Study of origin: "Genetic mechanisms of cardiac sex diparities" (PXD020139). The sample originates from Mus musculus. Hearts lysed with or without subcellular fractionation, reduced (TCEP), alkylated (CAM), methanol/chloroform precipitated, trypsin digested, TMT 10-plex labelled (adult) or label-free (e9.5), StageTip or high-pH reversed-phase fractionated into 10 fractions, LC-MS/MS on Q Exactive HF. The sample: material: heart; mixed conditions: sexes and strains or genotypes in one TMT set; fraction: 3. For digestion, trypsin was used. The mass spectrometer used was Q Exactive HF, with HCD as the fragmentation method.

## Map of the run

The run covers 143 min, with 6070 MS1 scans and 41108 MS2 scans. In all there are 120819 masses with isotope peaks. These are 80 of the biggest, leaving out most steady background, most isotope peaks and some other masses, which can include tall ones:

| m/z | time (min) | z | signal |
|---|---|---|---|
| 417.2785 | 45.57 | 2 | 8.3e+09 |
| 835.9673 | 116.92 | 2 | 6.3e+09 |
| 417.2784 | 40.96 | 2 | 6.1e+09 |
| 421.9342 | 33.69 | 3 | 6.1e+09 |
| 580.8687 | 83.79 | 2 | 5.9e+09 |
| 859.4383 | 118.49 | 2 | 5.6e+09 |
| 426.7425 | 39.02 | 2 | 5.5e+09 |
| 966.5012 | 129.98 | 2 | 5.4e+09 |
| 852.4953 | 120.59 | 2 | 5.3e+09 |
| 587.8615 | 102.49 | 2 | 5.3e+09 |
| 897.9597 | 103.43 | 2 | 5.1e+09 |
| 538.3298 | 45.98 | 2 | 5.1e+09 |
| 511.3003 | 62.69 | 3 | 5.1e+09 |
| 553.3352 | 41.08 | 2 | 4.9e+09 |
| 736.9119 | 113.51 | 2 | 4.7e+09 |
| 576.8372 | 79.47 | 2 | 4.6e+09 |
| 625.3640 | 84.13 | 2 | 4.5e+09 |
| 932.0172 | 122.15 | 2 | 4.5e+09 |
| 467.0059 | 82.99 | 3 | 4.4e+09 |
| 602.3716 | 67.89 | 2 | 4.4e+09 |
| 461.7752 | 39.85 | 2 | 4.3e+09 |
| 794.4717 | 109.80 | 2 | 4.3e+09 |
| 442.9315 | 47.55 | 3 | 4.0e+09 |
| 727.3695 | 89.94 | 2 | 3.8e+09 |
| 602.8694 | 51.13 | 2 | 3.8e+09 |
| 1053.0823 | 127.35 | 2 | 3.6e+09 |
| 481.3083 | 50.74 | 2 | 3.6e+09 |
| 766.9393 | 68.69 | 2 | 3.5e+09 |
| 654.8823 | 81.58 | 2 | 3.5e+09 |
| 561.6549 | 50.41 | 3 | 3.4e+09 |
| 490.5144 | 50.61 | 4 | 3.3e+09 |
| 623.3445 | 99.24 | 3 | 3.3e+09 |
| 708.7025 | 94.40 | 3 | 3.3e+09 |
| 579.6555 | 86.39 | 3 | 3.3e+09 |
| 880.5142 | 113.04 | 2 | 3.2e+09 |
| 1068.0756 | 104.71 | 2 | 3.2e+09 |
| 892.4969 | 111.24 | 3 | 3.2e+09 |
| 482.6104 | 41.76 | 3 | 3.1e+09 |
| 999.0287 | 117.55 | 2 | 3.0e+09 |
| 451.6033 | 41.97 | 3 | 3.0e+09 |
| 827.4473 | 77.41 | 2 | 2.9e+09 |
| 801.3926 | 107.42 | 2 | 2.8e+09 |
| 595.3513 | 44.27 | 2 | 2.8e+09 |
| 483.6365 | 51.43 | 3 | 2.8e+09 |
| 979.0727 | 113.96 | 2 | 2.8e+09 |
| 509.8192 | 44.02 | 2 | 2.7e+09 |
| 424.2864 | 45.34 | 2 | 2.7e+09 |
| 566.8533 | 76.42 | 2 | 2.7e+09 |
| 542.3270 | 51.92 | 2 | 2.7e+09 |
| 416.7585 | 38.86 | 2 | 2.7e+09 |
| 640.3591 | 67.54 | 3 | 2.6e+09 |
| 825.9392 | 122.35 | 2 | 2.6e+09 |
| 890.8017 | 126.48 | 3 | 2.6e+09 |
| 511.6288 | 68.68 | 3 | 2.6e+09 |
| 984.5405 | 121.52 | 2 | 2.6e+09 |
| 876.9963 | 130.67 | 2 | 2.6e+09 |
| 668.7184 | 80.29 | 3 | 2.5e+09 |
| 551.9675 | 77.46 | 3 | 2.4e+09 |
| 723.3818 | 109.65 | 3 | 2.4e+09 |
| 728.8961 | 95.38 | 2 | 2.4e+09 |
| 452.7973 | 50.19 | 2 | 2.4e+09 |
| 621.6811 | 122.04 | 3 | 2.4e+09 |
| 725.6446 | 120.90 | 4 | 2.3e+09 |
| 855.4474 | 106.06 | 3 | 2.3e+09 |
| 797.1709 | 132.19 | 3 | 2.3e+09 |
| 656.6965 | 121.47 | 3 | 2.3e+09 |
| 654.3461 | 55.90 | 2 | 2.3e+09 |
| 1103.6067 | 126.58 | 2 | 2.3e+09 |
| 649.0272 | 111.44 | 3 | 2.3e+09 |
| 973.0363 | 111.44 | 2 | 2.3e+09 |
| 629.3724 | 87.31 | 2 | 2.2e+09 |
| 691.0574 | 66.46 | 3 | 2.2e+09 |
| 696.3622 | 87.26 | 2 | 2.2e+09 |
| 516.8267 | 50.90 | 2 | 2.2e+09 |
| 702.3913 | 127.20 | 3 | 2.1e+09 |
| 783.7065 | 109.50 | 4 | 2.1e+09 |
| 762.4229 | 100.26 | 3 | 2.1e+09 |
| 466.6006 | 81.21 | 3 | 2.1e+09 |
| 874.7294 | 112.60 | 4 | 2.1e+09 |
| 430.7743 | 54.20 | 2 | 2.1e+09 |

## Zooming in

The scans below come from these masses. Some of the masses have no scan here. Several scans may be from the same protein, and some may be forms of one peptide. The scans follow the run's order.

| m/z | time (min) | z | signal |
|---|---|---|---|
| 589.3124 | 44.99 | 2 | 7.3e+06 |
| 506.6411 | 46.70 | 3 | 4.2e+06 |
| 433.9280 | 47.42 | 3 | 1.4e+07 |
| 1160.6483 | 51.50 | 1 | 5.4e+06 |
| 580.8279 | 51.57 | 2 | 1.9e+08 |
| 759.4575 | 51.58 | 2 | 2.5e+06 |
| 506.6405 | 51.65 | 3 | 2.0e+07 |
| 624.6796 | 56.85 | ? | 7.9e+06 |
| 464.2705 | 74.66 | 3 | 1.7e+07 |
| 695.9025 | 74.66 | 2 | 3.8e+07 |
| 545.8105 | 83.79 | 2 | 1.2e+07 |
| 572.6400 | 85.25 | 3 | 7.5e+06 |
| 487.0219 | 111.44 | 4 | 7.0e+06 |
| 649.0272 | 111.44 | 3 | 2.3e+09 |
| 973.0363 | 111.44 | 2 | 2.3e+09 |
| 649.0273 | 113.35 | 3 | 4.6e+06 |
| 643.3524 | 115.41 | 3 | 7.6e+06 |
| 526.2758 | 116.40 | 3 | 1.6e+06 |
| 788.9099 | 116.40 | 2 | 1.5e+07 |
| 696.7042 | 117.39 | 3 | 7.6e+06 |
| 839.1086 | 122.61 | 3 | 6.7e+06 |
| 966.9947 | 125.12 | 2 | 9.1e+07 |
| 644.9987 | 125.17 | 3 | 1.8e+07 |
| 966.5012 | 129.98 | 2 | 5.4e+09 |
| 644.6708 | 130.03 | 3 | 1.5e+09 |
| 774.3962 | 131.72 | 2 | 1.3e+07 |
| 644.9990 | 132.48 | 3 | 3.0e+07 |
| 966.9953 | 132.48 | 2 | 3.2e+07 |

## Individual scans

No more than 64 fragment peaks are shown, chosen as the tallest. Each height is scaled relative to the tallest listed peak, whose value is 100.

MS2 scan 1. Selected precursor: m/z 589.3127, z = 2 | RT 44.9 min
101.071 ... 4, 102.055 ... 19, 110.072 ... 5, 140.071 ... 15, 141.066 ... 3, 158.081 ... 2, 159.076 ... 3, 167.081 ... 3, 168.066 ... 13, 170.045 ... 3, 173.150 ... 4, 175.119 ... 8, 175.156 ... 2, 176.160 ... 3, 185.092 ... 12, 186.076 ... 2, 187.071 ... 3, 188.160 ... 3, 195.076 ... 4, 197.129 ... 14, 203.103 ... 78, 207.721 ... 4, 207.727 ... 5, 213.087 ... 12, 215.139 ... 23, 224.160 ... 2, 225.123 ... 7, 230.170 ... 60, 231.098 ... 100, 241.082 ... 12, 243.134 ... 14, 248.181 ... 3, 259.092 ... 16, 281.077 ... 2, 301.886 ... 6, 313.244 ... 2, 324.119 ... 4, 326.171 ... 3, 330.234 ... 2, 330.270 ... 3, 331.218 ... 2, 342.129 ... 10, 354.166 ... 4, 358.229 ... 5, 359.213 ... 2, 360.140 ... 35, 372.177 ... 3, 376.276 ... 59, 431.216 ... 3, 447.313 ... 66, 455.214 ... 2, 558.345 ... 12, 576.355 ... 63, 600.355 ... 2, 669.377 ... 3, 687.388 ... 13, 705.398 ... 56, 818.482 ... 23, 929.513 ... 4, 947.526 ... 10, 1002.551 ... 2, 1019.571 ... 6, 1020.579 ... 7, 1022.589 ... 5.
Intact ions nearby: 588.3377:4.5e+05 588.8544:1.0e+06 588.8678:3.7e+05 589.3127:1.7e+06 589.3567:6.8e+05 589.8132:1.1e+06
Labelled peaks:
y1+ +K[TMT6plex] 376.276
y2+ +A 447.313
y3+ +E 576.355
y4+ +E 705.398
y5+ +L 818.482
y6+ +E 947.526
b2+ +TE 231.098
b3+ +E 360.140
y3-H2O+ 558.345
y4-H2O+ 687.388
y6-H2O+ 929.513
b2-H2O+ 213.087
b3-H2O+ 342.129
b4-H2O+ 455.214
a2+ 203.103
int EL-CO 215.139
int EL-H2O 225.123
int EE-H2O 241.082
int EL 243.134
int EE 259.092
int EEL-H2O 354.166
int EEL 372.177
Imm-E 102.055
whole tag 230.170
Shortlist:
1) TEELEEAK[TMT6plex]	99%

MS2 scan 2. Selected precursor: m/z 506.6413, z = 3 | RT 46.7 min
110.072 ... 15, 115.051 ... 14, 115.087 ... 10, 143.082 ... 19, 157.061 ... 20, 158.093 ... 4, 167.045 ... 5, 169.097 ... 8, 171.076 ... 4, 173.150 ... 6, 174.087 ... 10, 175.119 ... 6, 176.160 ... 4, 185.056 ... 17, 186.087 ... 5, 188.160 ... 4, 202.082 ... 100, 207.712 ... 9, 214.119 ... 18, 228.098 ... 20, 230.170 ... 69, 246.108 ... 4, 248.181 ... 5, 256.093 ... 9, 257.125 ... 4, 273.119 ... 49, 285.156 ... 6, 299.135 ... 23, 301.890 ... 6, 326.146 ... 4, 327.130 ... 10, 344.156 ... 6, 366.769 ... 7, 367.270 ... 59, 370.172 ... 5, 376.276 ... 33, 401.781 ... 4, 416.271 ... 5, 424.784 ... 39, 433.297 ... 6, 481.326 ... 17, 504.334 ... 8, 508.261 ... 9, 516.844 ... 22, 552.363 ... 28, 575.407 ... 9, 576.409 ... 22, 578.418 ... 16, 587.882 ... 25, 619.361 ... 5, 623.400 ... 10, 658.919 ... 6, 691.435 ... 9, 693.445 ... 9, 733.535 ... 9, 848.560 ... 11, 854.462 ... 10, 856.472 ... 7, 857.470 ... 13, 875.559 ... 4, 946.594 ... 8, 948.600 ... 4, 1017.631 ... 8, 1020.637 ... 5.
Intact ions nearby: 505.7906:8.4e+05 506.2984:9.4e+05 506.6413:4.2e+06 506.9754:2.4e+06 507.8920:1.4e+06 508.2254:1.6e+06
Labelled peaks:
y1+ +K[TMT6plex] 376.276
y2+ +K[TMT6plex] 733.535
y2++ 367.270
y3+ +D 848.560
y3++ 424.784
y4++ +L 481.326
y5++ +A 516.844
y6++ +A 552.363
y7++ +A 587.882
y8++ +A 623.400
y9++ +A 658.919
b2+ +SN 202.082
b3+ +A 273.119
b4+ +A 344.156
y3-NH3++ 416.271
b2-NH3+ 185.056
b3-NH3+ 256.093
b4-H2O+ 326.146
b4-NH3+ 327.130
a2+ 174.087
int AA-CO 115.087
int AA 143.082
int NA-CO 158.093
int NA 186.087
int AAA 214.119
int NAA 257.125
int AAAA 285.156
whole tag 230.170
Shortlist:
1) SNAAAAALDK[TMT6plex]K[TMT6plex]	99%

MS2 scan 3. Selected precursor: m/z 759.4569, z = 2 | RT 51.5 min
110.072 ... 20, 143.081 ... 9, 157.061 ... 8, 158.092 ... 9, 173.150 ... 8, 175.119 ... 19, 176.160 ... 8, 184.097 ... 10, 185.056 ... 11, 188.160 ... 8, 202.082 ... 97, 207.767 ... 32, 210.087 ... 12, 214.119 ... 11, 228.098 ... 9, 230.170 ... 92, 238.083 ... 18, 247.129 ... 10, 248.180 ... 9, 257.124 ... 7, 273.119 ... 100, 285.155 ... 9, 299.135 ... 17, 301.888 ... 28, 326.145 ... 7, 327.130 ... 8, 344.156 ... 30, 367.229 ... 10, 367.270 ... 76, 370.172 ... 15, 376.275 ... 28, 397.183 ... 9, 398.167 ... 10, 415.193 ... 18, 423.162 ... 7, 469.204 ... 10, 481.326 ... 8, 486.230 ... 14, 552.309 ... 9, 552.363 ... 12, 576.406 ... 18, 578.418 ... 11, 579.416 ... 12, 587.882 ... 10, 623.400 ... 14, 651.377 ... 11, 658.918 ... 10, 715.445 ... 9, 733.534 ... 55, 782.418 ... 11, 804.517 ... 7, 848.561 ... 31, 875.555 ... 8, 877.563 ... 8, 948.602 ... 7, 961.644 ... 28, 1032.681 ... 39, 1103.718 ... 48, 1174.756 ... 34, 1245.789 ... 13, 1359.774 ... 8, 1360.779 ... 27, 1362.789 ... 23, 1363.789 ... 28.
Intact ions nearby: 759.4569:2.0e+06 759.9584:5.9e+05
The same neutral mass as scan 2, at another charge, but 5 min later. Recurring here: scan 2's b4+, y1+, y2+, y3+, y6++, y7++, y8++ and y9++.
Labelled peaks:
y1+ +K[TMT6plex] 376.275
y2+ +K[TMT6plex] 733.534
y3+ +D 848.561
y4+ +L 961.644
y5+ +A 1032.681
y6+ +A 1103.718
y6++ 552.363
y7+ +A 1174.756
y7++ 587.882
y8+ +A 1245.789
y8++ 623.400
y9++ +A 658.918
b2+ +SN 202.082
b3+ +A 273.119
b4+ +A 344.156
b5+ +A 415.193
b6+ +A 486.230
b2-NH3+ 185.056
b4-H2O+ 326.145
b4-NH3+ 327.130
b5-H2O+ 397.183
b5-NH3+ 398.167
b6-NH3+ 469.204
int AA 143.081
int AAA 214.119
int NAA 257.124
int AAAA 285.155
whole tag 230.170
Shortlist:
1) SNAAAAALDK[TMT6plex]K[TMT6plex]	99%

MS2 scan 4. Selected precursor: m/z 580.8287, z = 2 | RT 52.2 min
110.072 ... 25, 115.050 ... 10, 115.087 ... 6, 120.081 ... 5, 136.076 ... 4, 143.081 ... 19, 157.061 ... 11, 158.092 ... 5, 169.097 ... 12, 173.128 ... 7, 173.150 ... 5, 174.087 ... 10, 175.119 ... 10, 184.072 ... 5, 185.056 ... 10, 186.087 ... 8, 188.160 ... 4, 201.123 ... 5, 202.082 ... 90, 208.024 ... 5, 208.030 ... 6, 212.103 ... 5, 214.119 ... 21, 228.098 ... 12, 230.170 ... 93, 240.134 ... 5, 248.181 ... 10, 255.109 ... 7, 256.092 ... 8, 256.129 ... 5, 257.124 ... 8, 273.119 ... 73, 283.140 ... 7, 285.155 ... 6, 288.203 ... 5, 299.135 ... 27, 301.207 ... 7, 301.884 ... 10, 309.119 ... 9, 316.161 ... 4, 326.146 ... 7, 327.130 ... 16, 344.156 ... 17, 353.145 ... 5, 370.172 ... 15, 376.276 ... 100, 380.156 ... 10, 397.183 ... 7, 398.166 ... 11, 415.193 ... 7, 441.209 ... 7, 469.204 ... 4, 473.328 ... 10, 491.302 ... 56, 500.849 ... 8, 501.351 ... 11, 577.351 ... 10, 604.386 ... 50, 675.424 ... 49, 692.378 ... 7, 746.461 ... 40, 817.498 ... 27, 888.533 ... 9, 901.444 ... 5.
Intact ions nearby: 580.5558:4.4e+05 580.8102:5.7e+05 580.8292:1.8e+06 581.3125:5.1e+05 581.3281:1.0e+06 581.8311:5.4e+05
Compared with scan 3, the neutral mass is about 357.26 Da lighter. The peaks in common include that scan's b2+, b3+, b4+, b5+ and y1+. Moved by the same mass: scan 3's y3+ to 491.302 (y2+ here), y4+ to 604.386 (y3+ here), y5+ to 675.424 (y4+ here), y6+ to 746.461 (y5+ here), y7+ to 817.498 (y6+ here).
Labelled peaks:
y1+ +K[TMT6plex] 376.276
y2+ +D 491.302
y3+ +L 604.386
y4+ +A 675.424
y5+ +A 746.461
y6+ +A 817.498
y7+ +A 888.533
b2+ +SN 202.082
b3+ +A 273.119
b4+ +A 344.156
b5+ +A 415.193
b2-H2O+ 184.072
b2-NH3+ 185.056
b3-H2O+ 255.109
b3-NH3+ 256.092
b4-H2O+ 326.146
b4-NH3+ 327.130
b5-H2O+ 397.183
b5-NH3+ 398.166
b6-NH3+ 469.204
a2+ 174.087
a4+ 316.161
int AA-CO 115.087
int AA 143.081
int NA-CO 158.092
int NA 186.087
int AAA 214.119
int NAA 257.124
int AAAA 285.155
whole tag 230.170
Shortlist:
1) SNAAAAALDK[TMT6plex]	99%

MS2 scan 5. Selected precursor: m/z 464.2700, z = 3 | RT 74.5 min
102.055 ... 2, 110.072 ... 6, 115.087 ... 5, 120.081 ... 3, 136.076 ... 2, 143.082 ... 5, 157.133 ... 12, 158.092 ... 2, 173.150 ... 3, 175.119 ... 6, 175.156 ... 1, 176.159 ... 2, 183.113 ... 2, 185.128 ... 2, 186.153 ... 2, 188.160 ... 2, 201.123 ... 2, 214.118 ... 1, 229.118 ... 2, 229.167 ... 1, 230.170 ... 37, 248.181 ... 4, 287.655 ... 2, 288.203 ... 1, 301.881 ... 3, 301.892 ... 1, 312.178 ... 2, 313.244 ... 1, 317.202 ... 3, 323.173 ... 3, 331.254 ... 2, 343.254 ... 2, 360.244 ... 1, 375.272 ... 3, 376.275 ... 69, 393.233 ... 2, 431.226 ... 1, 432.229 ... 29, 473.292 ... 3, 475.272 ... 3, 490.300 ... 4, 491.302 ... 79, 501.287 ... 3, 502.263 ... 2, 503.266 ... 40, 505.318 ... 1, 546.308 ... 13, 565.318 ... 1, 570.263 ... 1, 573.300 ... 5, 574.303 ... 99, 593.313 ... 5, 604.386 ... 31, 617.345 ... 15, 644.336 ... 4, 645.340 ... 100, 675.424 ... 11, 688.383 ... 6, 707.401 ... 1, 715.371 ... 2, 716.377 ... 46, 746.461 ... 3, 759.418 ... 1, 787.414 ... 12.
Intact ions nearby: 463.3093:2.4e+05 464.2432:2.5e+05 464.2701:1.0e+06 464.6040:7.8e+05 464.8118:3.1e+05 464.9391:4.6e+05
Compared with scan 4, this peptide measures about 230.15 Da heavier. Shared peaks include that scan's y1+, y2+, y3+, y4+ and y5+. Shifted by that mass: that scan's b2+ to 432.229, b3+ to 503.266, b4+ to 574.303, b5+ to 645.340.
Labelled peaks:
y1+ +K[TMT6plex] 376.275
y2+ +D 491.302
y3+ +L 604.386
y4+ +A 675.424
y5+ +A 746.461
b1+ +[TMT6plex]-S 317.202
b2+ +N[Deamidated] 432.229
b3+ +A 503.266
b4+ +A 574.303
b5+ +A 645.340
b6+ +A 716.377
b7+ +A 787.414
y2-H2O+ 473.292
a3+ 475.272
a4+ 546.308
a5+ 617.345
a6+ 688.383
a7+ 759.418
int AA-CO 115.087
int AA 143.082
int AL-CO 157.133
int AL 185.128
int LD-CO 201.123
int AAA 214.118
int LD 229.118
whole tag 230.170
Shortlist:
1) [TMT6plex]-SN[Deamidated]AAAAALDK[TMT6plex]	99%

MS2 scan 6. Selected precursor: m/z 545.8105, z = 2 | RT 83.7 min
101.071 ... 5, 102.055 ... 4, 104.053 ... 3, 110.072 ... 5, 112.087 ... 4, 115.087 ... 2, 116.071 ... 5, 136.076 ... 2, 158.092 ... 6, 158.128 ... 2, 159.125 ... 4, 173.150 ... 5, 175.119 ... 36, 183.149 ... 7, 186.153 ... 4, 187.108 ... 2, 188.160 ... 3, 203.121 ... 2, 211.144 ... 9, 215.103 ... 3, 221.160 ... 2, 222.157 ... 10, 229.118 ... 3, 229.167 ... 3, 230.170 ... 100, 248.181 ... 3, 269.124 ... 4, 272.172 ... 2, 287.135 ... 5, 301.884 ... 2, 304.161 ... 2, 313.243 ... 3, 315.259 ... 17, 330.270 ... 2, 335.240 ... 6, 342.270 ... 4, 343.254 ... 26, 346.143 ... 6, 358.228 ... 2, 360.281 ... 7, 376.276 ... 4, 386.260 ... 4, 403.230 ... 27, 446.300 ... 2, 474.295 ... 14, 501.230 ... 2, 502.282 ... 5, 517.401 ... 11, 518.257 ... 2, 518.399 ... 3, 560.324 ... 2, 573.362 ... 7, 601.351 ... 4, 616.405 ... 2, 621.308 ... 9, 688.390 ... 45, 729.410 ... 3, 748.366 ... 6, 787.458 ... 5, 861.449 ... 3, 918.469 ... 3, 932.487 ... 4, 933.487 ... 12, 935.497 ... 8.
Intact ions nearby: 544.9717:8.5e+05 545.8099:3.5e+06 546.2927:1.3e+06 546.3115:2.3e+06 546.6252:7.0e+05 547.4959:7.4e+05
Labelled peaks:
y1+ +R 175.119
y2+ +E 304.161
y3+ +V 403.230
y4+ +D 518.257
y6+ +MV 748.366
b1+ +[TMT6plex]-L 343.254
b2+ +M 474.295
b3+ +V 573.362
b4+ +D 688.390
b5+ +V 787.458
y1-NH3+ 158.092
y2-NH3+ 287.135
y4-NH3+ 501.230
a1+ 315.259
a2+ 446.300
int VD-CO 187.108
int VD 215.103
int VE 229.118
int MVD 346.143
Imm-E 102.055
Imm-M 104.053
Imm-R-NH3 112.087
whole tag 230.170
Shortlist:
1) [TMT6plex]-LMVDVER	99%

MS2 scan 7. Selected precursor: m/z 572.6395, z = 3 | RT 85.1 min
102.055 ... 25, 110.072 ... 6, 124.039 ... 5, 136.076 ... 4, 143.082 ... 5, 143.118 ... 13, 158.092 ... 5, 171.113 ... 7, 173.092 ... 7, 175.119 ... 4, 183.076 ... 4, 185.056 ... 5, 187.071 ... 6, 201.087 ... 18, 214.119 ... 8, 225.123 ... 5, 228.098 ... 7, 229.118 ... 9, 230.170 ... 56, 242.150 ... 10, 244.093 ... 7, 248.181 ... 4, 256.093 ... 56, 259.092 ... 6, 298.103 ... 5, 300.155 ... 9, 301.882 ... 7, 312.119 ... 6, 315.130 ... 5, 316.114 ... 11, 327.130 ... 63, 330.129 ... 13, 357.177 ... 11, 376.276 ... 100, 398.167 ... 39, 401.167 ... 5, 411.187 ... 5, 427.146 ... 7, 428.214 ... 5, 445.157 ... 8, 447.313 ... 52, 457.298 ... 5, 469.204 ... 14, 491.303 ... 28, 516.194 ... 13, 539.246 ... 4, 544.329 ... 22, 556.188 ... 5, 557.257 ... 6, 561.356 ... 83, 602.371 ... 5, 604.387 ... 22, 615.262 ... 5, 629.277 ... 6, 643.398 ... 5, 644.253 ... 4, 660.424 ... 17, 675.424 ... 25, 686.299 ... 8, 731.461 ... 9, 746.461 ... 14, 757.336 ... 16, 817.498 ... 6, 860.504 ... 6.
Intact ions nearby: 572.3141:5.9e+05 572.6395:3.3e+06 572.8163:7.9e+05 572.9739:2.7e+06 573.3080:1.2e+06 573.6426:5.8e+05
Labelled peaks:
y1+ +K[TMT6plex] 376.276
y2+ +A 447.313
y3+ +N 561.356
y4+ +V 660.424
y5+ +A 731.461
y6+ +E 860.504
b2+ +LQ 242.150
b3+ +D 357.177
b4+ +A 428.214
b5+ +E 557.257
b6+ +E 686.299
b7+ +A 757.336
y3-NH3+ 544.329
y4-NH3+ 643.398
b2-NH3+ 225.123
b4-NH3+ 411.187
b5-H2O+ 539.246
int DAE-H2O 298.103
int EAV 300.155
int AEE-H2O 312.119
int QDA 315.130
int DAE 316.114
int AEE 330.129
int AEEA 401.167
int DAEE 445.157
Imm-E 102.055
whole tag 230.170
Shortlist:
1) LQDAEEAVEAVNAK[TMT6plex]	99%

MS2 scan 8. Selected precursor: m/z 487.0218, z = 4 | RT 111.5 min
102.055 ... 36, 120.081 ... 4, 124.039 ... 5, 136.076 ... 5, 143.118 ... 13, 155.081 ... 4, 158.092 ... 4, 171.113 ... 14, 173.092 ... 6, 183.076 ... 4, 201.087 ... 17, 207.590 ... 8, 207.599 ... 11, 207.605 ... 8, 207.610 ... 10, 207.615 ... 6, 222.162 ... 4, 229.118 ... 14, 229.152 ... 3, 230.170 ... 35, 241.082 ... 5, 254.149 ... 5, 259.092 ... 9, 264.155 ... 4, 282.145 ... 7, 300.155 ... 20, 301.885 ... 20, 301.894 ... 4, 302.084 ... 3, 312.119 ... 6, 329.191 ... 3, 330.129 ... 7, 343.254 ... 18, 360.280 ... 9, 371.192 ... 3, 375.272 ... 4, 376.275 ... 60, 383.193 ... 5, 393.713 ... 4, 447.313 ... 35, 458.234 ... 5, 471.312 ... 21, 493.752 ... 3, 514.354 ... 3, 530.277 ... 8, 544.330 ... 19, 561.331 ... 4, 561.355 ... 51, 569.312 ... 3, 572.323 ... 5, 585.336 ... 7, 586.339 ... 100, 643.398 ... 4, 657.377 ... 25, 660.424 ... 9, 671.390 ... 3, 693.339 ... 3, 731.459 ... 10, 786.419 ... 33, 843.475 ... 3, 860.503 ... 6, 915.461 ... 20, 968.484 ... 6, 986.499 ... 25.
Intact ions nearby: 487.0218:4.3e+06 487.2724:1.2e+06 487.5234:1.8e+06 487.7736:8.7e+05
Compared with scan 7, the neutral mass is about 229.16 Da heavier. Shared peaks include scan 7's y1+, y2+, y3+, y4+, y5+ and y6+. Shifted by that mass: that scan's b2+ to 471.312, b3+ to 586.339, b4+ to 657.377, b5+ to 786.419, b6+ to 915.461.
Labelled peaks:
y1+ +K[TMT6plex] 376.275
y2+ +A 447.313
y3+ +N 561.355
y4+ +V 660.424
y5+ +A 731.459
y6+ +E 860.503
b1+ +[TMT6plex]-L 343.254
b2+ +Q 471.312
b3+ +D 586.339
b4+ +A 657.377
b5+ +E 786.419
b6+ +E 915.461
b7+ +A 986.499
y3-NH3+ 544.330
y4-NH3+ 643.398
y6-NH3+ 843.475
b3-NH3+ 569.312
b7-H2O+ 968.484
int AV-CO 143.118
int AV 171.113
int AE-CO 173.092
int AE-H2O 183.076
int AE 201.087
int VE 229.118
int EE-H2O 241.082
int EE 259.092
int EAV-H2O 282.145
int EAV 300.155
int AEE-H2O 312.119
int AEE 330.129
int AVEA 371.192
Imm-E 102.055
whole tag 230.170
Shortlist:
1) [TMT6plex]-LQDAEEAVEAVNAK[TMT6plex]	99%

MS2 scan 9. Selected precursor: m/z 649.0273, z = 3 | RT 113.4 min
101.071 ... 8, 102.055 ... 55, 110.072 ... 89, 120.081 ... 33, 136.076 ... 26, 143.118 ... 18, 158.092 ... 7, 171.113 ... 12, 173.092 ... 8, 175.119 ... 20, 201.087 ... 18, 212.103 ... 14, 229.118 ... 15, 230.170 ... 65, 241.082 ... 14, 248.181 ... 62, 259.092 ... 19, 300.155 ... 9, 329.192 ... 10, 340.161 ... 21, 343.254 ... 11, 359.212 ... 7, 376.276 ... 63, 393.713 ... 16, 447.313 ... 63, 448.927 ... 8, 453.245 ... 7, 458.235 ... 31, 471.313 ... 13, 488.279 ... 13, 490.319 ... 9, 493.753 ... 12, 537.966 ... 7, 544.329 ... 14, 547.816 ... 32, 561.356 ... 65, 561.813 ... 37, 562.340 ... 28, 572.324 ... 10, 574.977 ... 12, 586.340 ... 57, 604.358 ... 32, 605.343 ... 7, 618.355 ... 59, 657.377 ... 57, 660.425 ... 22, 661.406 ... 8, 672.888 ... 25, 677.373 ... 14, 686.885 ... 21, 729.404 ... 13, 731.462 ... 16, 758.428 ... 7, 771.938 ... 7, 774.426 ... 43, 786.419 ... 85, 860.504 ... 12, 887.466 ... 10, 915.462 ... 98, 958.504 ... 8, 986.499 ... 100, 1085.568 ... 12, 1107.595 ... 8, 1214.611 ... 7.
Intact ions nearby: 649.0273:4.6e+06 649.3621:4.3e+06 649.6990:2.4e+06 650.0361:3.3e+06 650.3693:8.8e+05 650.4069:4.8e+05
The same neutral mass as scan 8, in a different charge state, but 2 min later. Shared peaks include that scan's b6+, b7+, y1+, y2+, y3+, y4+, y5+ and y6+.
Labelled peaks:
y1+ +K[TMT6plex] 376.276
y2+ +A 447.313
y3+ +N 561.356
y4+ +V 660.425
y5+ +A 731.462
y6+ +E 860.504
b1+ +[TMT6plex]-L 343.254
b2+ +Q 471.313
b3+ +D 586.340
b4+ +A 657.377
b5+ +E 786.419
b6+ +E 915.462
b7+ +A 986.499
b8+ +V 1085.568
b9+ +E 1214.611
y3-NH3+ 544.329
a5+ 758.428
a6+ 887.466
a7+ 958.504
int AV-CO 143.118
int AV 171.113
int AE-CO 173.092
int AE 201.087
int VE 229.118
int EE-H2O 241.082
int EE 259.092
int EAV 300.155
Imm-Q 101.071
Imm-E 102.055
whole tag 230.170
Shortlist:
1) [TMT6plex]-LQDAEEAVEAVNAK[TMT6plex]	99%

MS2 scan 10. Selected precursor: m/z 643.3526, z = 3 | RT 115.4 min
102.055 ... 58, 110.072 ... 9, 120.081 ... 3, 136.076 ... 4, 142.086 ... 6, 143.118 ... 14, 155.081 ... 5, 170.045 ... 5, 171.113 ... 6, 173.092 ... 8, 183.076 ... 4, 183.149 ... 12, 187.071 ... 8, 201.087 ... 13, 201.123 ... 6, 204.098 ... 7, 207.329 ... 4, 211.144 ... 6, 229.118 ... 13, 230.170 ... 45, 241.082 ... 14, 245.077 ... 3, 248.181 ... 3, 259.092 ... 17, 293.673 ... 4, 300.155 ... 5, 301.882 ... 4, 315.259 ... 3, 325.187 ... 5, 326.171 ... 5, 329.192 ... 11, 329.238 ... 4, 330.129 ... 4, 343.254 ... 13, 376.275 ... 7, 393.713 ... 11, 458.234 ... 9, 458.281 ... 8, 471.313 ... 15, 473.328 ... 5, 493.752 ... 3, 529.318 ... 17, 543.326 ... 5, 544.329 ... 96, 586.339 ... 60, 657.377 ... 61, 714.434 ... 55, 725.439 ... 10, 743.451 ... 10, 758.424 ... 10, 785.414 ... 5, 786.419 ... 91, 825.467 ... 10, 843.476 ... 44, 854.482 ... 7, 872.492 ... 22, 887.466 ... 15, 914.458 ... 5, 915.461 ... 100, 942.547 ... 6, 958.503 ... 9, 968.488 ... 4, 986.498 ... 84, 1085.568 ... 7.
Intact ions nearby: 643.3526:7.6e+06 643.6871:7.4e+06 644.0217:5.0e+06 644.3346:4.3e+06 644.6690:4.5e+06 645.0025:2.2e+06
Compared with scan 8, the neutral mass is about 17.02 Da lighter. Recurring here: that scan's b1+, b2+, b3+, b4+, b5+, b6+, b7+ and y1+. Shifted by that mass: that scan's y3+ to 544.329, y5+ to 714.434, y6+ to 843.476.
Labelled peaks:
y1+ +K[TMT6plex] 376.275
y3+ +N[Ammonia-loss]A 544.329
y5+ +AV 714.434
y6+ +E 843.476
y7+ +V 942.547
b1+ +[TMT6plex]-L 343.254
b2+ +Q 471.313
b3+ +D 586.339
b4+ +A 657.377
b5+ +E 786.419
b6+ +E 915.461
b7+ +A 986.498
b8+ +V 1085.568
y6-H2O+ 825.467
b7-H2O+ 968.488
a1+ 315.259
a5+ 758.424
a6+ 887.466
a7+ 958.503
int AV-CO 143.118
int AV 171.113
int AE-CO 173.092
int AE-H2O 183.076
int DA 187.071
int AE 201.087
int VE-CO 201.123
int VE 229.118
int EE-H2O 241.082
int EE 259.092
int EAV 300.155
int AEE 330.129
Imm-E 102.055
whole tag 230.170
Shortlist:
1) [TMT6plex]-LQDAEEAVEAVN[Ammonia-loss]AK[TMT6plex]	75%

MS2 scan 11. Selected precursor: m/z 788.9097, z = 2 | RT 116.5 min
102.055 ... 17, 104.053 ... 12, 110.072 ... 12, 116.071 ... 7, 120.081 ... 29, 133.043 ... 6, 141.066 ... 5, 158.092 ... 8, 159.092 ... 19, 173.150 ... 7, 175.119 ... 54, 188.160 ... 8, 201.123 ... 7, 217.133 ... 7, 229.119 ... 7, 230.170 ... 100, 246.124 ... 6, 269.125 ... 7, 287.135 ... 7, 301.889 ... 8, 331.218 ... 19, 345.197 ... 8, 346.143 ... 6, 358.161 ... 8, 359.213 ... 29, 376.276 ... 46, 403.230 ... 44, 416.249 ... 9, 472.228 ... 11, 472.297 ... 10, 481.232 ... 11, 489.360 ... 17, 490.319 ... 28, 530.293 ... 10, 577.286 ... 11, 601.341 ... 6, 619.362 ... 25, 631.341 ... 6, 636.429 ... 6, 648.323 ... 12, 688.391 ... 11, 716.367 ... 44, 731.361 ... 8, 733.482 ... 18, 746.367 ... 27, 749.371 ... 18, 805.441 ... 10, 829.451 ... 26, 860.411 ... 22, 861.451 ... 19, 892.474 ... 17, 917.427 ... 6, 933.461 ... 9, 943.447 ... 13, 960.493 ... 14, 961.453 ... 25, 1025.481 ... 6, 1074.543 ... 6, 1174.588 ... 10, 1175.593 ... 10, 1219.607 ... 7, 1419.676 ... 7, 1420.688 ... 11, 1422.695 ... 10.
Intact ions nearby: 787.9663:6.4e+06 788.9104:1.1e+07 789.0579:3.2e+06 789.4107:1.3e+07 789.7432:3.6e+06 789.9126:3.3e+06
Compared with scan 6, this peptide measures about 486.20 Da heavier. Recurring here: scan 6's y1+ and y3+. Shifted by that mass: scan 6's b1+ to 829.451 (b5+ here), b2+ to 960.493 (b6+ here), b4+ to 1174.588 (b8+ here).
Labelled peaks:
y1+ +R 175.119
y3+ +VE 403.230
y7+ 861.451
b1+ +[TMT6plex]-E 359.213
b2+ +I 472.297
b3+ +E 601.341
b4+ +D 716.367
b5+ +L 829.451
b6+ +M 960.493
b8+ +VD 1174.588
y1-NH3+ 158.092
y2-NH3+ 287.135
a1+ 331.218
int MVD 346.143
int IED 358.161
Imm-E 102.055
Imm-M 104.053
whole tag 230.170
b8+ isotope 1175.593
Shortlist:
1) [TMT6plex]-EIEDLMVDVER	99%

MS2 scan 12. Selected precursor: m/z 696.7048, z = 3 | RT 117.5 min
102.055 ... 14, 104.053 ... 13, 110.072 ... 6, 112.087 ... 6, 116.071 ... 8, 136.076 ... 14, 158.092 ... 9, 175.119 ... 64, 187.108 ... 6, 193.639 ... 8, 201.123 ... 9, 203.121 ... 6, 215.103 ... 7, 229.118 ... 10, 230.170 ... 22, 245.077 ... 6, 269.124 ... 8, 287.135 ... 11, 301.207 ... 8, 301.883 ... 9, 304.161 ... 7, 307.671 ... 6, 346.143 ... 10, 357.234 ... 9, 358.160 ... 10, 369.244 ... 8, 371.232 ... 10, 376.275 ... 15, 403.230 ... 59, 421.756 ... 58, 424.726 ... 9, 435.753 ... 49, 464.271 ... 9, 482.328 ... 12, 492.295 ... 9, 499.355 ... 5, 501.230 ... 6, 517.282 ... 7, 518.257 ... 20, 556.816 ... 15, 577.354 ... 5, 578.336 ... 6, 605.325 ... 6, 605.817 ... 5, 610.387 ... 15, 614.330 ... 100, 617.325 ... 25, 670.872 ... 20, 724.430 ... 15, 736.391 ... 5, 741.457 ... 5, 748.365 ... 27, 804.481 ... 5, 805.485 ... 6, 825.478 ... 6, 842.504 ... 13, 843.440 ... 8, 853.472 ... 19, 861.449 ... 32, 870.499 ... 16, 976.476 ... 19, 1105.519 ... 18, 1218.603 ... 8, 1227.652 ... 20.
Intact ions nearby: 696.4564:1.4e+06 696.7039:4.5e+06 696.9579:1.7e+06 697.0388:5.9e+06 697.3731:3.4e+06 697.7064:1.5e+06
Against scan 11, the neutral mass is about 511.29 Da heavier. Shared peaks include that scan's y1+, y3+ and y7+. Shifted by that mass: scan 11's b1+ to 870.499 (b5+ here), b4+ to 1227.652 (b8+ here).
Labelled peaks:
y1+ +R 175.119
y2+ +E 304.161
y3+ +V 403.230
y4+ +D 518.257
y5+ +V 617.325
y6+ +M 748.365
y7+ +L 861.449
y8+ +D 976.476
y9+ +E 1105.519
y10+ +I 1218.603
b1++ +[TMT6plex]-R 193.639
b2+ +L 499.355
b4+ +QN 741.457
b4++ 371.232
b5+ +E 870.499
b5++ 435.753
b6++ +I 492.295
b7++ +E 556.816
b8+ +D 1227.652
b8++ 614.330
b9++ +L 670.872
b10++ +M 736.391
b12++ +VD 843.440
y1-NH3+ 158.092
y2-NH3+ 287.135
y4-NH3+ 501.230
b2-NH3+ 482.328
b3-NH3+ 610.387
b4-NH3+ 724.430
b5-NH3+ 853.472
b8-H2O++ 605.325
b8-NH3++ 605.817
a5+ 842.504
int VD-CO 187.108
int DL-CO 201.123
int VD 215.103
int DL 229.118
int ED 245.077
int MVD 346.143
int IED 358.160
Imm-E 102.055
Imm-M 104.053
Imm-R-NH3 112.087
whole tag 230.170
Shortlist:
1) [TMT6plex]-RLQNEIEDLMVDVER	99%

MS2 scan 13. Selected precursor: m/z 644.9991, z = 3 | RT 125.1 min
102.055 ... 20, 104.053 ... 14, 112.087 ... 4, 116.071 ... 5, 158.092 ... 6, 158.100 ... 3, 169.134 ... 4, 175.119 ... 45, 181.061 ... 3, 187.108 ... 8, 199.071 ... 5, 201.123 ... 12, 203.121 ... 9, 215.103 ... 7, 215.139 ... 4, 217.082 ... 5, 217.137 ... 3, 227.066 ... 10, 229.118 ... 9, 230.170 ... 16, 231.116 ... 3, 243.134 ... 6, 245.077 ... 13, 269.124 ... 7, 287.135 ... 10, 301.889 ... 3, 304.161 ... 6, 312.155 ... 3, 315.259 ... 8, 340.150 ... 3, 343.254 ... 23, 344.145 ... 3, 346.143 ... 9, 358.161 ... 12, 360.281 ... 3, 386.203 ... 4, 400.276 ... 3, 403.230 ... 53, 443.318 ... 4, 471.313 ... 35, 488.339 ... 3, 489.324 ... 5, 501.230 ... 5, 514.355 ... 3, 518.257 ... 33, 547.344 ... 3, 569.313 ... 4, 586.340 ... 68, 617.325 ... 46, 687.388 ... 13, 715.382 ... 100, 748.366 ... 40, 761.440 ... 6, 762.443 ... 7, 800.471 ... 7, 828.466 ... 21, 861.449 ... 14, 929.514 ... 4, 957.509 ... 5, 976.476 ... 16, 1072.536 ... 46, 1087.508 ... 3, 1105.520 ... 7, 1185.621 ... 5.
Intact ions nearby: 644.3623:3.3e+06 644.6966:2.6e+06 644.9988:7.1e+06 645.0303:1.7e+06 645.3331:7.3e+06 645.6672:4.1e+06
Against scan 12, this peptide measures about 155.12 Da lighter. Recurring here: scan 12's y2+, y3+, y4+, y5+, y6+, y7+, y8+ and y9+. Shifted by that mass: that scan's b4+ to 586.340 (b3+ here), b5+ to 715.382 (b4+ here), b8+ to 1072.536 (b7+ here).
Labelled peaks:
y1+ +R 175.119
y2+ +E 304.161
y3+ +V 403.230
y4+ +D 518.257
y5+ +V 617.325
y6+ +M 748.366
y7+ +L 861.449
y8+ +D 976.476
y9+ +E 1105.520
b1+ +[TMT6plex]-L 343.254
b2+ +Q 471.313
b3+ +N[Deamidated] 586.340
b4+ +E 715.382
b5+ +I 828.466
b6+ +E 957.509
b7+ +D 1072.536
b8+ +L 1185.621
y1-NH3+ 158.092
y2-NH3+ 287.135
y3-NH3+ 386.203
y4-NH3+ 501.230
y9-H2O+ 1087.508
b3-NH3+ 569.313
a1+ 315.259
a2+ 443.318
a4+ 687.388
a5+ 800.471
a6+ 929.514
int VD-CO 187.108
int DL-CO 201.123
int MV-CO 203.121
int VD 215.103
int EI-CO 215.139
int N[Deamidated]E-CO 217.082
int N[Deamidated]E-H2O 227.066
int DL 229.118
int MV 231.116
int EI 243.134
int N[Deamidated]E 245.077
int N[Deamidated]EI-H2O 340.150
int DVE 344.145
int MVD 346.143
int N[Deamidated]EI 358.161
Imm-E 102.055
Imm-M 104.053
Imm-R-NH3 112.087
whole tag 230.170
Shortlist:
1) [TMT6plex]-LQN[Deamidated]EIEDLMVDVER	99%

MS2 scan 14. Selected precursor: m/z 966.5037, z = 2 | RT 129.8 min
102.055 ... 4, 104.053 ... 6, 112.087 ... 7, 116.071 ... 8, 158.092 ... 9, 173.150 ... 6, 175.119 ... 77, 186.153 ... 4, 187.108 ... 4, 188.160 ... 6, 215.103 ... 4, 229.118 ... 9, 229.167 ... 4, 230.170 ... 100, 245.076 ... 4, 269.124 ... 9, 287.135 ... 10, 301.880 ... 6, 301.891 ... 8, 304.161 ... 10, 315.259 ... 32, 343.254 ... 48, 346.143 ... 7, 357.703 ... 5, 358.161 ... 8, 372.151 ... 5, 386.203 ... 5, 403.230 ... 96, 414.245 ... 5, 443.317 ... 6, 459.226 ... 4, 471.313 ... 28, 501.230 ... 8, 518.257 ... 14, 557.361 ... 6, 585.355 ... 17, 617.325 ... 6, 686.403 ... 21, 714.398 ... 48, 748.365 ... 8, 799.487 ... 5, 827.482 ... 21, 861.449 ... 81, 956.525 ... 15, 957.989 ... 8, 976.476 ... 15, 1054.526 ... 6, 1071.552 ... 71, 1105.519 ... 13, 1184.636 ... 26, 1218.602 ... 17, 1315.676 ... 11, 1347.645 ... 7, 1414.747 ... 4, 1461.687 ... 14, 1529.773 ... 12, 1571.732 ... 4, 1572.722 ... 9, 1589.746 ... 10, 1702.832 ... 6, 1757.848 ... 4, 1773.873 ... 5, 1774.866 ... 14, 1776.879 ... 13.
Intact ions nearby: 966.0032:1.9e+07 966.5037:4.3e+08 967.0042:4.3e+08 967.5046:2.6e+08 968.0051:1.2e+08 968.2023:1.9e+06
Compared with scan 13, this peptide measures about 0.98 Da lighter. The peaks in common include scan 13's y2+, y3+, y4+, y5+, y6+, y7+, y8+ and y9+. Moved by the same mass: that scan's b3+ to 585.355, b4+ to 714.398, b5+ to 827.482, b6+ to 956.525, b7+ to 1071.552.
Labelled peaks:
y1+ +R 175.119
y2+ +E 304.161
y3+ +V 403.230
y4+ +D 518.257
y5+ +V 617.325
y6+ +M 748.365
y7+ +L 861.449
y8+ +D 976.476
y9+ +E 1105.519
y10+ +I 1218.602
y11+ +E 1347.645
y12+ +N 1461.687
y13+ +Q 1589.746
b1+ +[TMT6plex]-L 343.254
b2+ +Q 471.313
b3+ +N 585.355
b4+ +E 714.398
b5+ +I 827.482
b6+ +E 956.525
b7+ +D 1071.552
b8+ +L 1184.636
b9+ +M 1315.676
b10+ +V 1414.747
b11+ +D 1529.773
y1-NH3+ 158.092
y2-NH3+ 287.135
y3-NH3+ 386.203
y4-NH3+ 501.230
y13-H2O+ 1571.732
y13-NH3+ 1572.722
b7-NH3+ 1054.526
a1+ 315.259
a2+ 443.317
a3+ 557.361
a4+ 686.403
a5+ 799.487
precursor-NH3++ 957.989
int VD-CO 187.108
int VD 215.103
int DL 229.118
int ED 245.076
int MVD 346.143
int IED 358.161
int QNE 372.151
int DLMV 459.226
Imm-E 102.055
Imm-M 104.053
Imm-R-NH3 112.087
whole tag 230.170
Shortlist:
1) [TMT6plex]-LQNEIEDLMVDVER	99%

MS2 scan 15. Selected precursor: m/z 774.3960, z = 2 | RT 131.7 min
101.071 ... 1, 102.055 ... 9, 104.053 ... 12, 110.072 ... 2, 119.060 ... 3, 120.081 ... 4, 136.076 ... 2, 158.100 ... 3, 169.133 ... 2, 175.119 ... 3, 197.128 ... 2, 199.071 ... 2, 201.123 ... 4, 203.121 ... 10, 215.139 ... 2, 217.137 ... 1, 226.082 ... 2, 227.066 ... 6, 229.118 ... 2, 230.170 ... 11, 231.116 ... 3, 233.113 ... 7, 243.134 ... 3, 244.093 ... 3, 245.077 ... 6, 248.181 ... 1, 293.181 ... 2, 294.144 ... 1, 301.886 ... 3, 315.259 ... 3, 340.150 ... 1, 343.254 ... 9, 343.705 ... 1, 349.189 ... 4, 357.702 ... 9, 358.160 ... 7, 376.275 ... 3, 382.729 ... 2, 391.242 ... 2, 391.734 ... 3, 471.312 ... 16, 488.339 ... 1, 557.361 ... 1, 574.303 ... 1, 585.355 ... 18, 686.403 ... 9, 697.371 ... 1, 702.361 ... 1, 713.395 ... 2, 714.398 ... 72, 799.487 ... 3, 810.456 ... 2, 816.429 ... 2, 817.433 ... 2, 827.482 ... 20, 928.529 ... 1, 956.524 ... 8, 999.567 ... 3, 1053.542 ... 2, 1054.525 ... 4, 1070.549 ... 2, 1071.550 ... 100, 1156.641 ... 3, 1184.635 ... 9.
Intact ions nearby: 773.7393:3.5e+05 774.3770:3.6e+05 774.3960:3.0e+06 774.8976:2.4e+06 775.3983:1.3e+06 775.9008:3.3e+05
Against scan 14, this peptide measures about 384.22 Da lighter. Shared peaks include scan 14's b1+, b2+, b3+, b4+, b5+, b6+, b7+ and b8+. Shifted by that mass: scan 14's y5+ to 233.113 (y2+ here).
Labelled peaks:
y2+ +VD 233.113
b1+ +[TMT6plex]-L 343.254
b2+ +Q 471.312
b3+ +N 585.355
b4+ +E 714.398
b5+ +I 827.482
b6+ +E 956.524
b7+ +D 1071.550
b8+ +L 1184.635
b4-NH3+ 697.371
b5-NH3+ 810.456
b7-H2O+ 1053.542
b7-NH3+ 1054.525
a1+ 315.259
a3+ 557.361
a4+ 686.403
a5+ 799.487
a6+ 928.529
a8+ 1156.641
int DL-CO 201.123
int MV-CO 203.121
int EI-CO 215.139
int NE-H2O 226.082
int ED-H2O 227.066
int DL 229.118
int MV 231.116
int EI 243.134
int NE 244.093
int ED 245.077
int IED-H2O 340.150
int IED 358.160
Imm-Q 101.071
Imm-E 102.055
Imm-M 104.053
whole tag 230.170
Shortlist:
1) [TMT6plex]-LQNEIEDLMVD	99%

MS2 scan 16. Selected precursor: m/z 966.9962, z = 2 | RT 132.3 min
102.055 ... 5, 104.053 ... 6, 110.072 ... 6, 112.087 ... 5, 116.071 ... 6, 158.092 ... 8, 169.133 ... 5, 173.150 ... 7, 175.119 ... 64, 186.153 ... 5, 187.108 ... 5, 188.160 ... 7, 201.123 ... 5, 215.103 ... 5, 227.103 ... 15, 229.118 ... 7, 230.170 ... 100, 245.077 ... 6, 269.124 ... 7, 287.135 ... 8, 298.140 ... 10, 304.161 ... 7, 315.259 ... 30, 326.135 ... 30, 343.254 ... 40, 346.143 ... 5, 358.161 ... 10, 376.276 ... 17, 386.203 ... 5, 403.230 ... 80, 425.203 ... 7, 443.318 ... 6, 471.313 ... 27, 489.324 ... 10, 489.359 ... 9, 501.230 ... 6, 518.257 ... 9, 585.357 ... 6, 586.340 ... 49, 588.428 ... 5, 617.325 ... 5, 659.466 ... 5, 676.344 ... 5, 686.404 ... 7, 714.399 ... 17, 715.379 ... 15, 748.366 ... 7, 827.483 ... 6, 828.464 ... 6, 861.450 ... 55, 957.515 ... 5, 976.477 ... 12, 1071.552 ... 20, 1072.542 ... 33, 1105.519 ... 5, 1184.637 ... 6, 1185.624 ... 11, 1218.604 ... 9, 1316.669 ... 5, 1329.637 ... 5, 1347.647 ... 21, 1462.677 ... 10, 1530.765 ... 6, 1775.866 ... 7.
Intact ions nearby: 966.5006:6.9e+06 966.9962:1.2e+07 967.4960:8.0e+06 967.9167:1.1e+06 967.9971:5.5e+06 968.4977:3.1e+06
The same neutral mass as scan 13, at another charge, but 7 min later. The peaks in common include scan 13's y2+, y3+, y4+, y5+, y6+, y7+, y8+ and y9+.
Labelled peaks:
y1+ +R 175.119
y2+ +E 304.161
y3+ +V 403.230
y4+ +D 518.257
y5+ +V 617.325
y6+ +M 748.366
y7+ +L 861.450
y8+ +D 976.477
y9+ +E 1105.519
y10+ +I 1218.604
y11+ +E 1347.647
y12+ +N[Deamidated] 1462.677
b1+ +[TMT6plex]-L 343.254
b2+ +Q 471.313
b3+ +N[Deamidated] 586.340
b4+ +E 715.379
b5+ +I 828.464
b6+ +E 957.515
b7+ +D 1072.542
b8+ +L 1185.624
b9+ +M 1316.669
b11+ +VD 1530.765
y1-NH3+ 158.092
y2-NH3+ 287.135
y3-NH3+ 386.203
y4-NH3+ 501.230
y11-H2O+ 1329.637
a1+ 315.259
a2+ 443.318
int VD-CO 187.108
int DL-CO 201.123
int VD 215.103
int DL 229.118
int N[Deamidated]E 245.077
int MVD 346.143
int N[Deamidated]EI 358.161
Imm-E 102.055
Imm-M 104.053
Imm-R-NH3 112.087
whole tag 230.170
Shortlist:
1) [TMT6plex]-LQN[Deamidated]EIEDLMVDVER	99%

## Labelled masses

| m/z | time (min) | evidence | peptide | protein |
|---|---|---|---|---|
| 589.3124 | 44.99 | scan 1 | TEELEEAK[TMT6plex] | Myh6 (or a close relative) |
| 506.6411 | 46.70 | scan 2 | SNAAAAALDK[TMT6plex]K[TMT6plex] | Myh6 (or a close relative) |
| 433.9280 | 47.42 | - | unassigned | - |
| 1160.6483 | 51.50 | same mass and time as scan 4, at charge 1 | SNAAAAALDK[TMT6plex] | Myh6 (or a close relative) |
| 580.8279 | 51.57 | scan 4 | SNAAAAALDK[TMT6plex] | Myh6 (or a close relative) |
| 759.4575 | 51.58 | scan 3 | SNAAAAALDK[TMT6plex]K[TMT6plex] | Myh6 (or a close relative) |
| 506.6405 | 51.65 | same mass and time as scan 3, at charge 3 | SNAAAAALDK[TMT6plex]K[TMT6plex] | Myh6 (or a close relative) |
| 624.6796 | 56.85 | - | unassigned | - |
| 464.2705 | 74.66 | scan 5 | [TMT6plex]-SN[Deamidated]AAAAALDK[TMT6plex] | Myh6 (or a close relative) |
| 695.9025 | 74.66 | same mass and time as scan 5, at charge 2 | [TMT6plex]-SN[Deamidated]AAAAALDK[TMT6plex] | Myh6 (or a close relative) |
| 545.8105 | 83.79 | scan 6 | [TMT6plex]-LMVDVER | Myh6 (or a close relative) |
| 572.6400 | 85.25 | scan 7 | LQDAEEAVEAVNAK[TMT6plex] | Myh6 (or a close relative) |
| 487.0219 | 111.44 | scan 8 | [TMT6plex]-LQDAEEAVEAVNAK[TMT6plex] | Myh6 (or a close relative) |
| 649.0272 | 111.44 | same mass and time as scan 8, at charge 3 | [TMT6plex]-LQDAEEAVEAVNAK[TMT6plex] | Myh6 (or a close relative) |
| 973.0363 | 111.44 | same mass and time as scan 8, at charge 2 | [TMT6plex]-LQDAEEAVEAVNAK[TMT6plex] | Myh6 (or a close relative) |
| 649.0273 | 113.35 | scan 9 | [TMT6plex]-LQDAEEAVEAVNAK[TMT6plex] | Myh6 (or a close relative) |
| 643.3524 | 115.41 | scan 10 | [TMT6plex]-LQDAEEAVEAVN[Ammonia-loss]AK[TMT6plex] (uncertain) | Myh6 (or a close relative), if the peptide is right |
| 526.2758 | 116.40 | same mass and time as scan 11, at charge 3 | [TMT6plex]-EIEDLMVDVER | Myh6 (or a close relative) |
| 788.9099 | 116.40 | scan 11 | [TMT6plex]-EIEDLMVDVER | Myh6 (or a close relative) |
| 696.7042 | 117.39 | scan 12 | [TMT6plex]-RLQNEIEDLMVDVER | Myh6 (or a close relative) |
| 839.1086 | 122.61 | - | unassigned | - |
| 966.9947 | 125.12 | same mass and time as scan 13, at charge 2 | [TMT6plex]-LQN[Deamidated]EIEDLMVDVER | Myh6 (or a close relative) |
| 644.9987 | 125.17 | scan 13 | [TMT6plex]-LQN[Deamidated]EIEDLMVDVER | Myh6 (or a close relative) |
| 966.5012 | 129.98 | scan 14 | [TMT6plex]-LQNEIEDLMVDVER | Myh6 (or a close relative) |
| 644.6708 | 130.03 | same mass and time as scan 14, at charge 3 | [TMT6plex]-LQNEIEDLMVDVER | Myh6 (or a close relative) |
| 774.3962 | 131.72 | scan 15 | [TMT6plex]-LQNEIEDLMVD | Myh6 (or a close relative) |
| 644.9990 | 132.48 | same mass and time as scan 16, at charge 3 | [TMT6plex]-LQN[Deamidated]EIEDLMVDVER | Myh6 (or a close relative) |
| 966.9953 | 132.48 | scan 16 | [TMT6plex]-LQN[Deamidated]EIEDLMVDVER | Myh6 (or a close relative) |

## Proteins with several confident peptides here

- Scans 1, 2, 3, 4, 5, 6, 7, 8, 9, 11, 12, 13, 14, 15 and 16: 9 peptides of Myosin-6 (Myh6, Q02566). These scans cover residues 1385-1392, 1399-1412 and 1422-1447 of its 1938 residues. Each could also come from a close relative. Scan 10 may belong here too.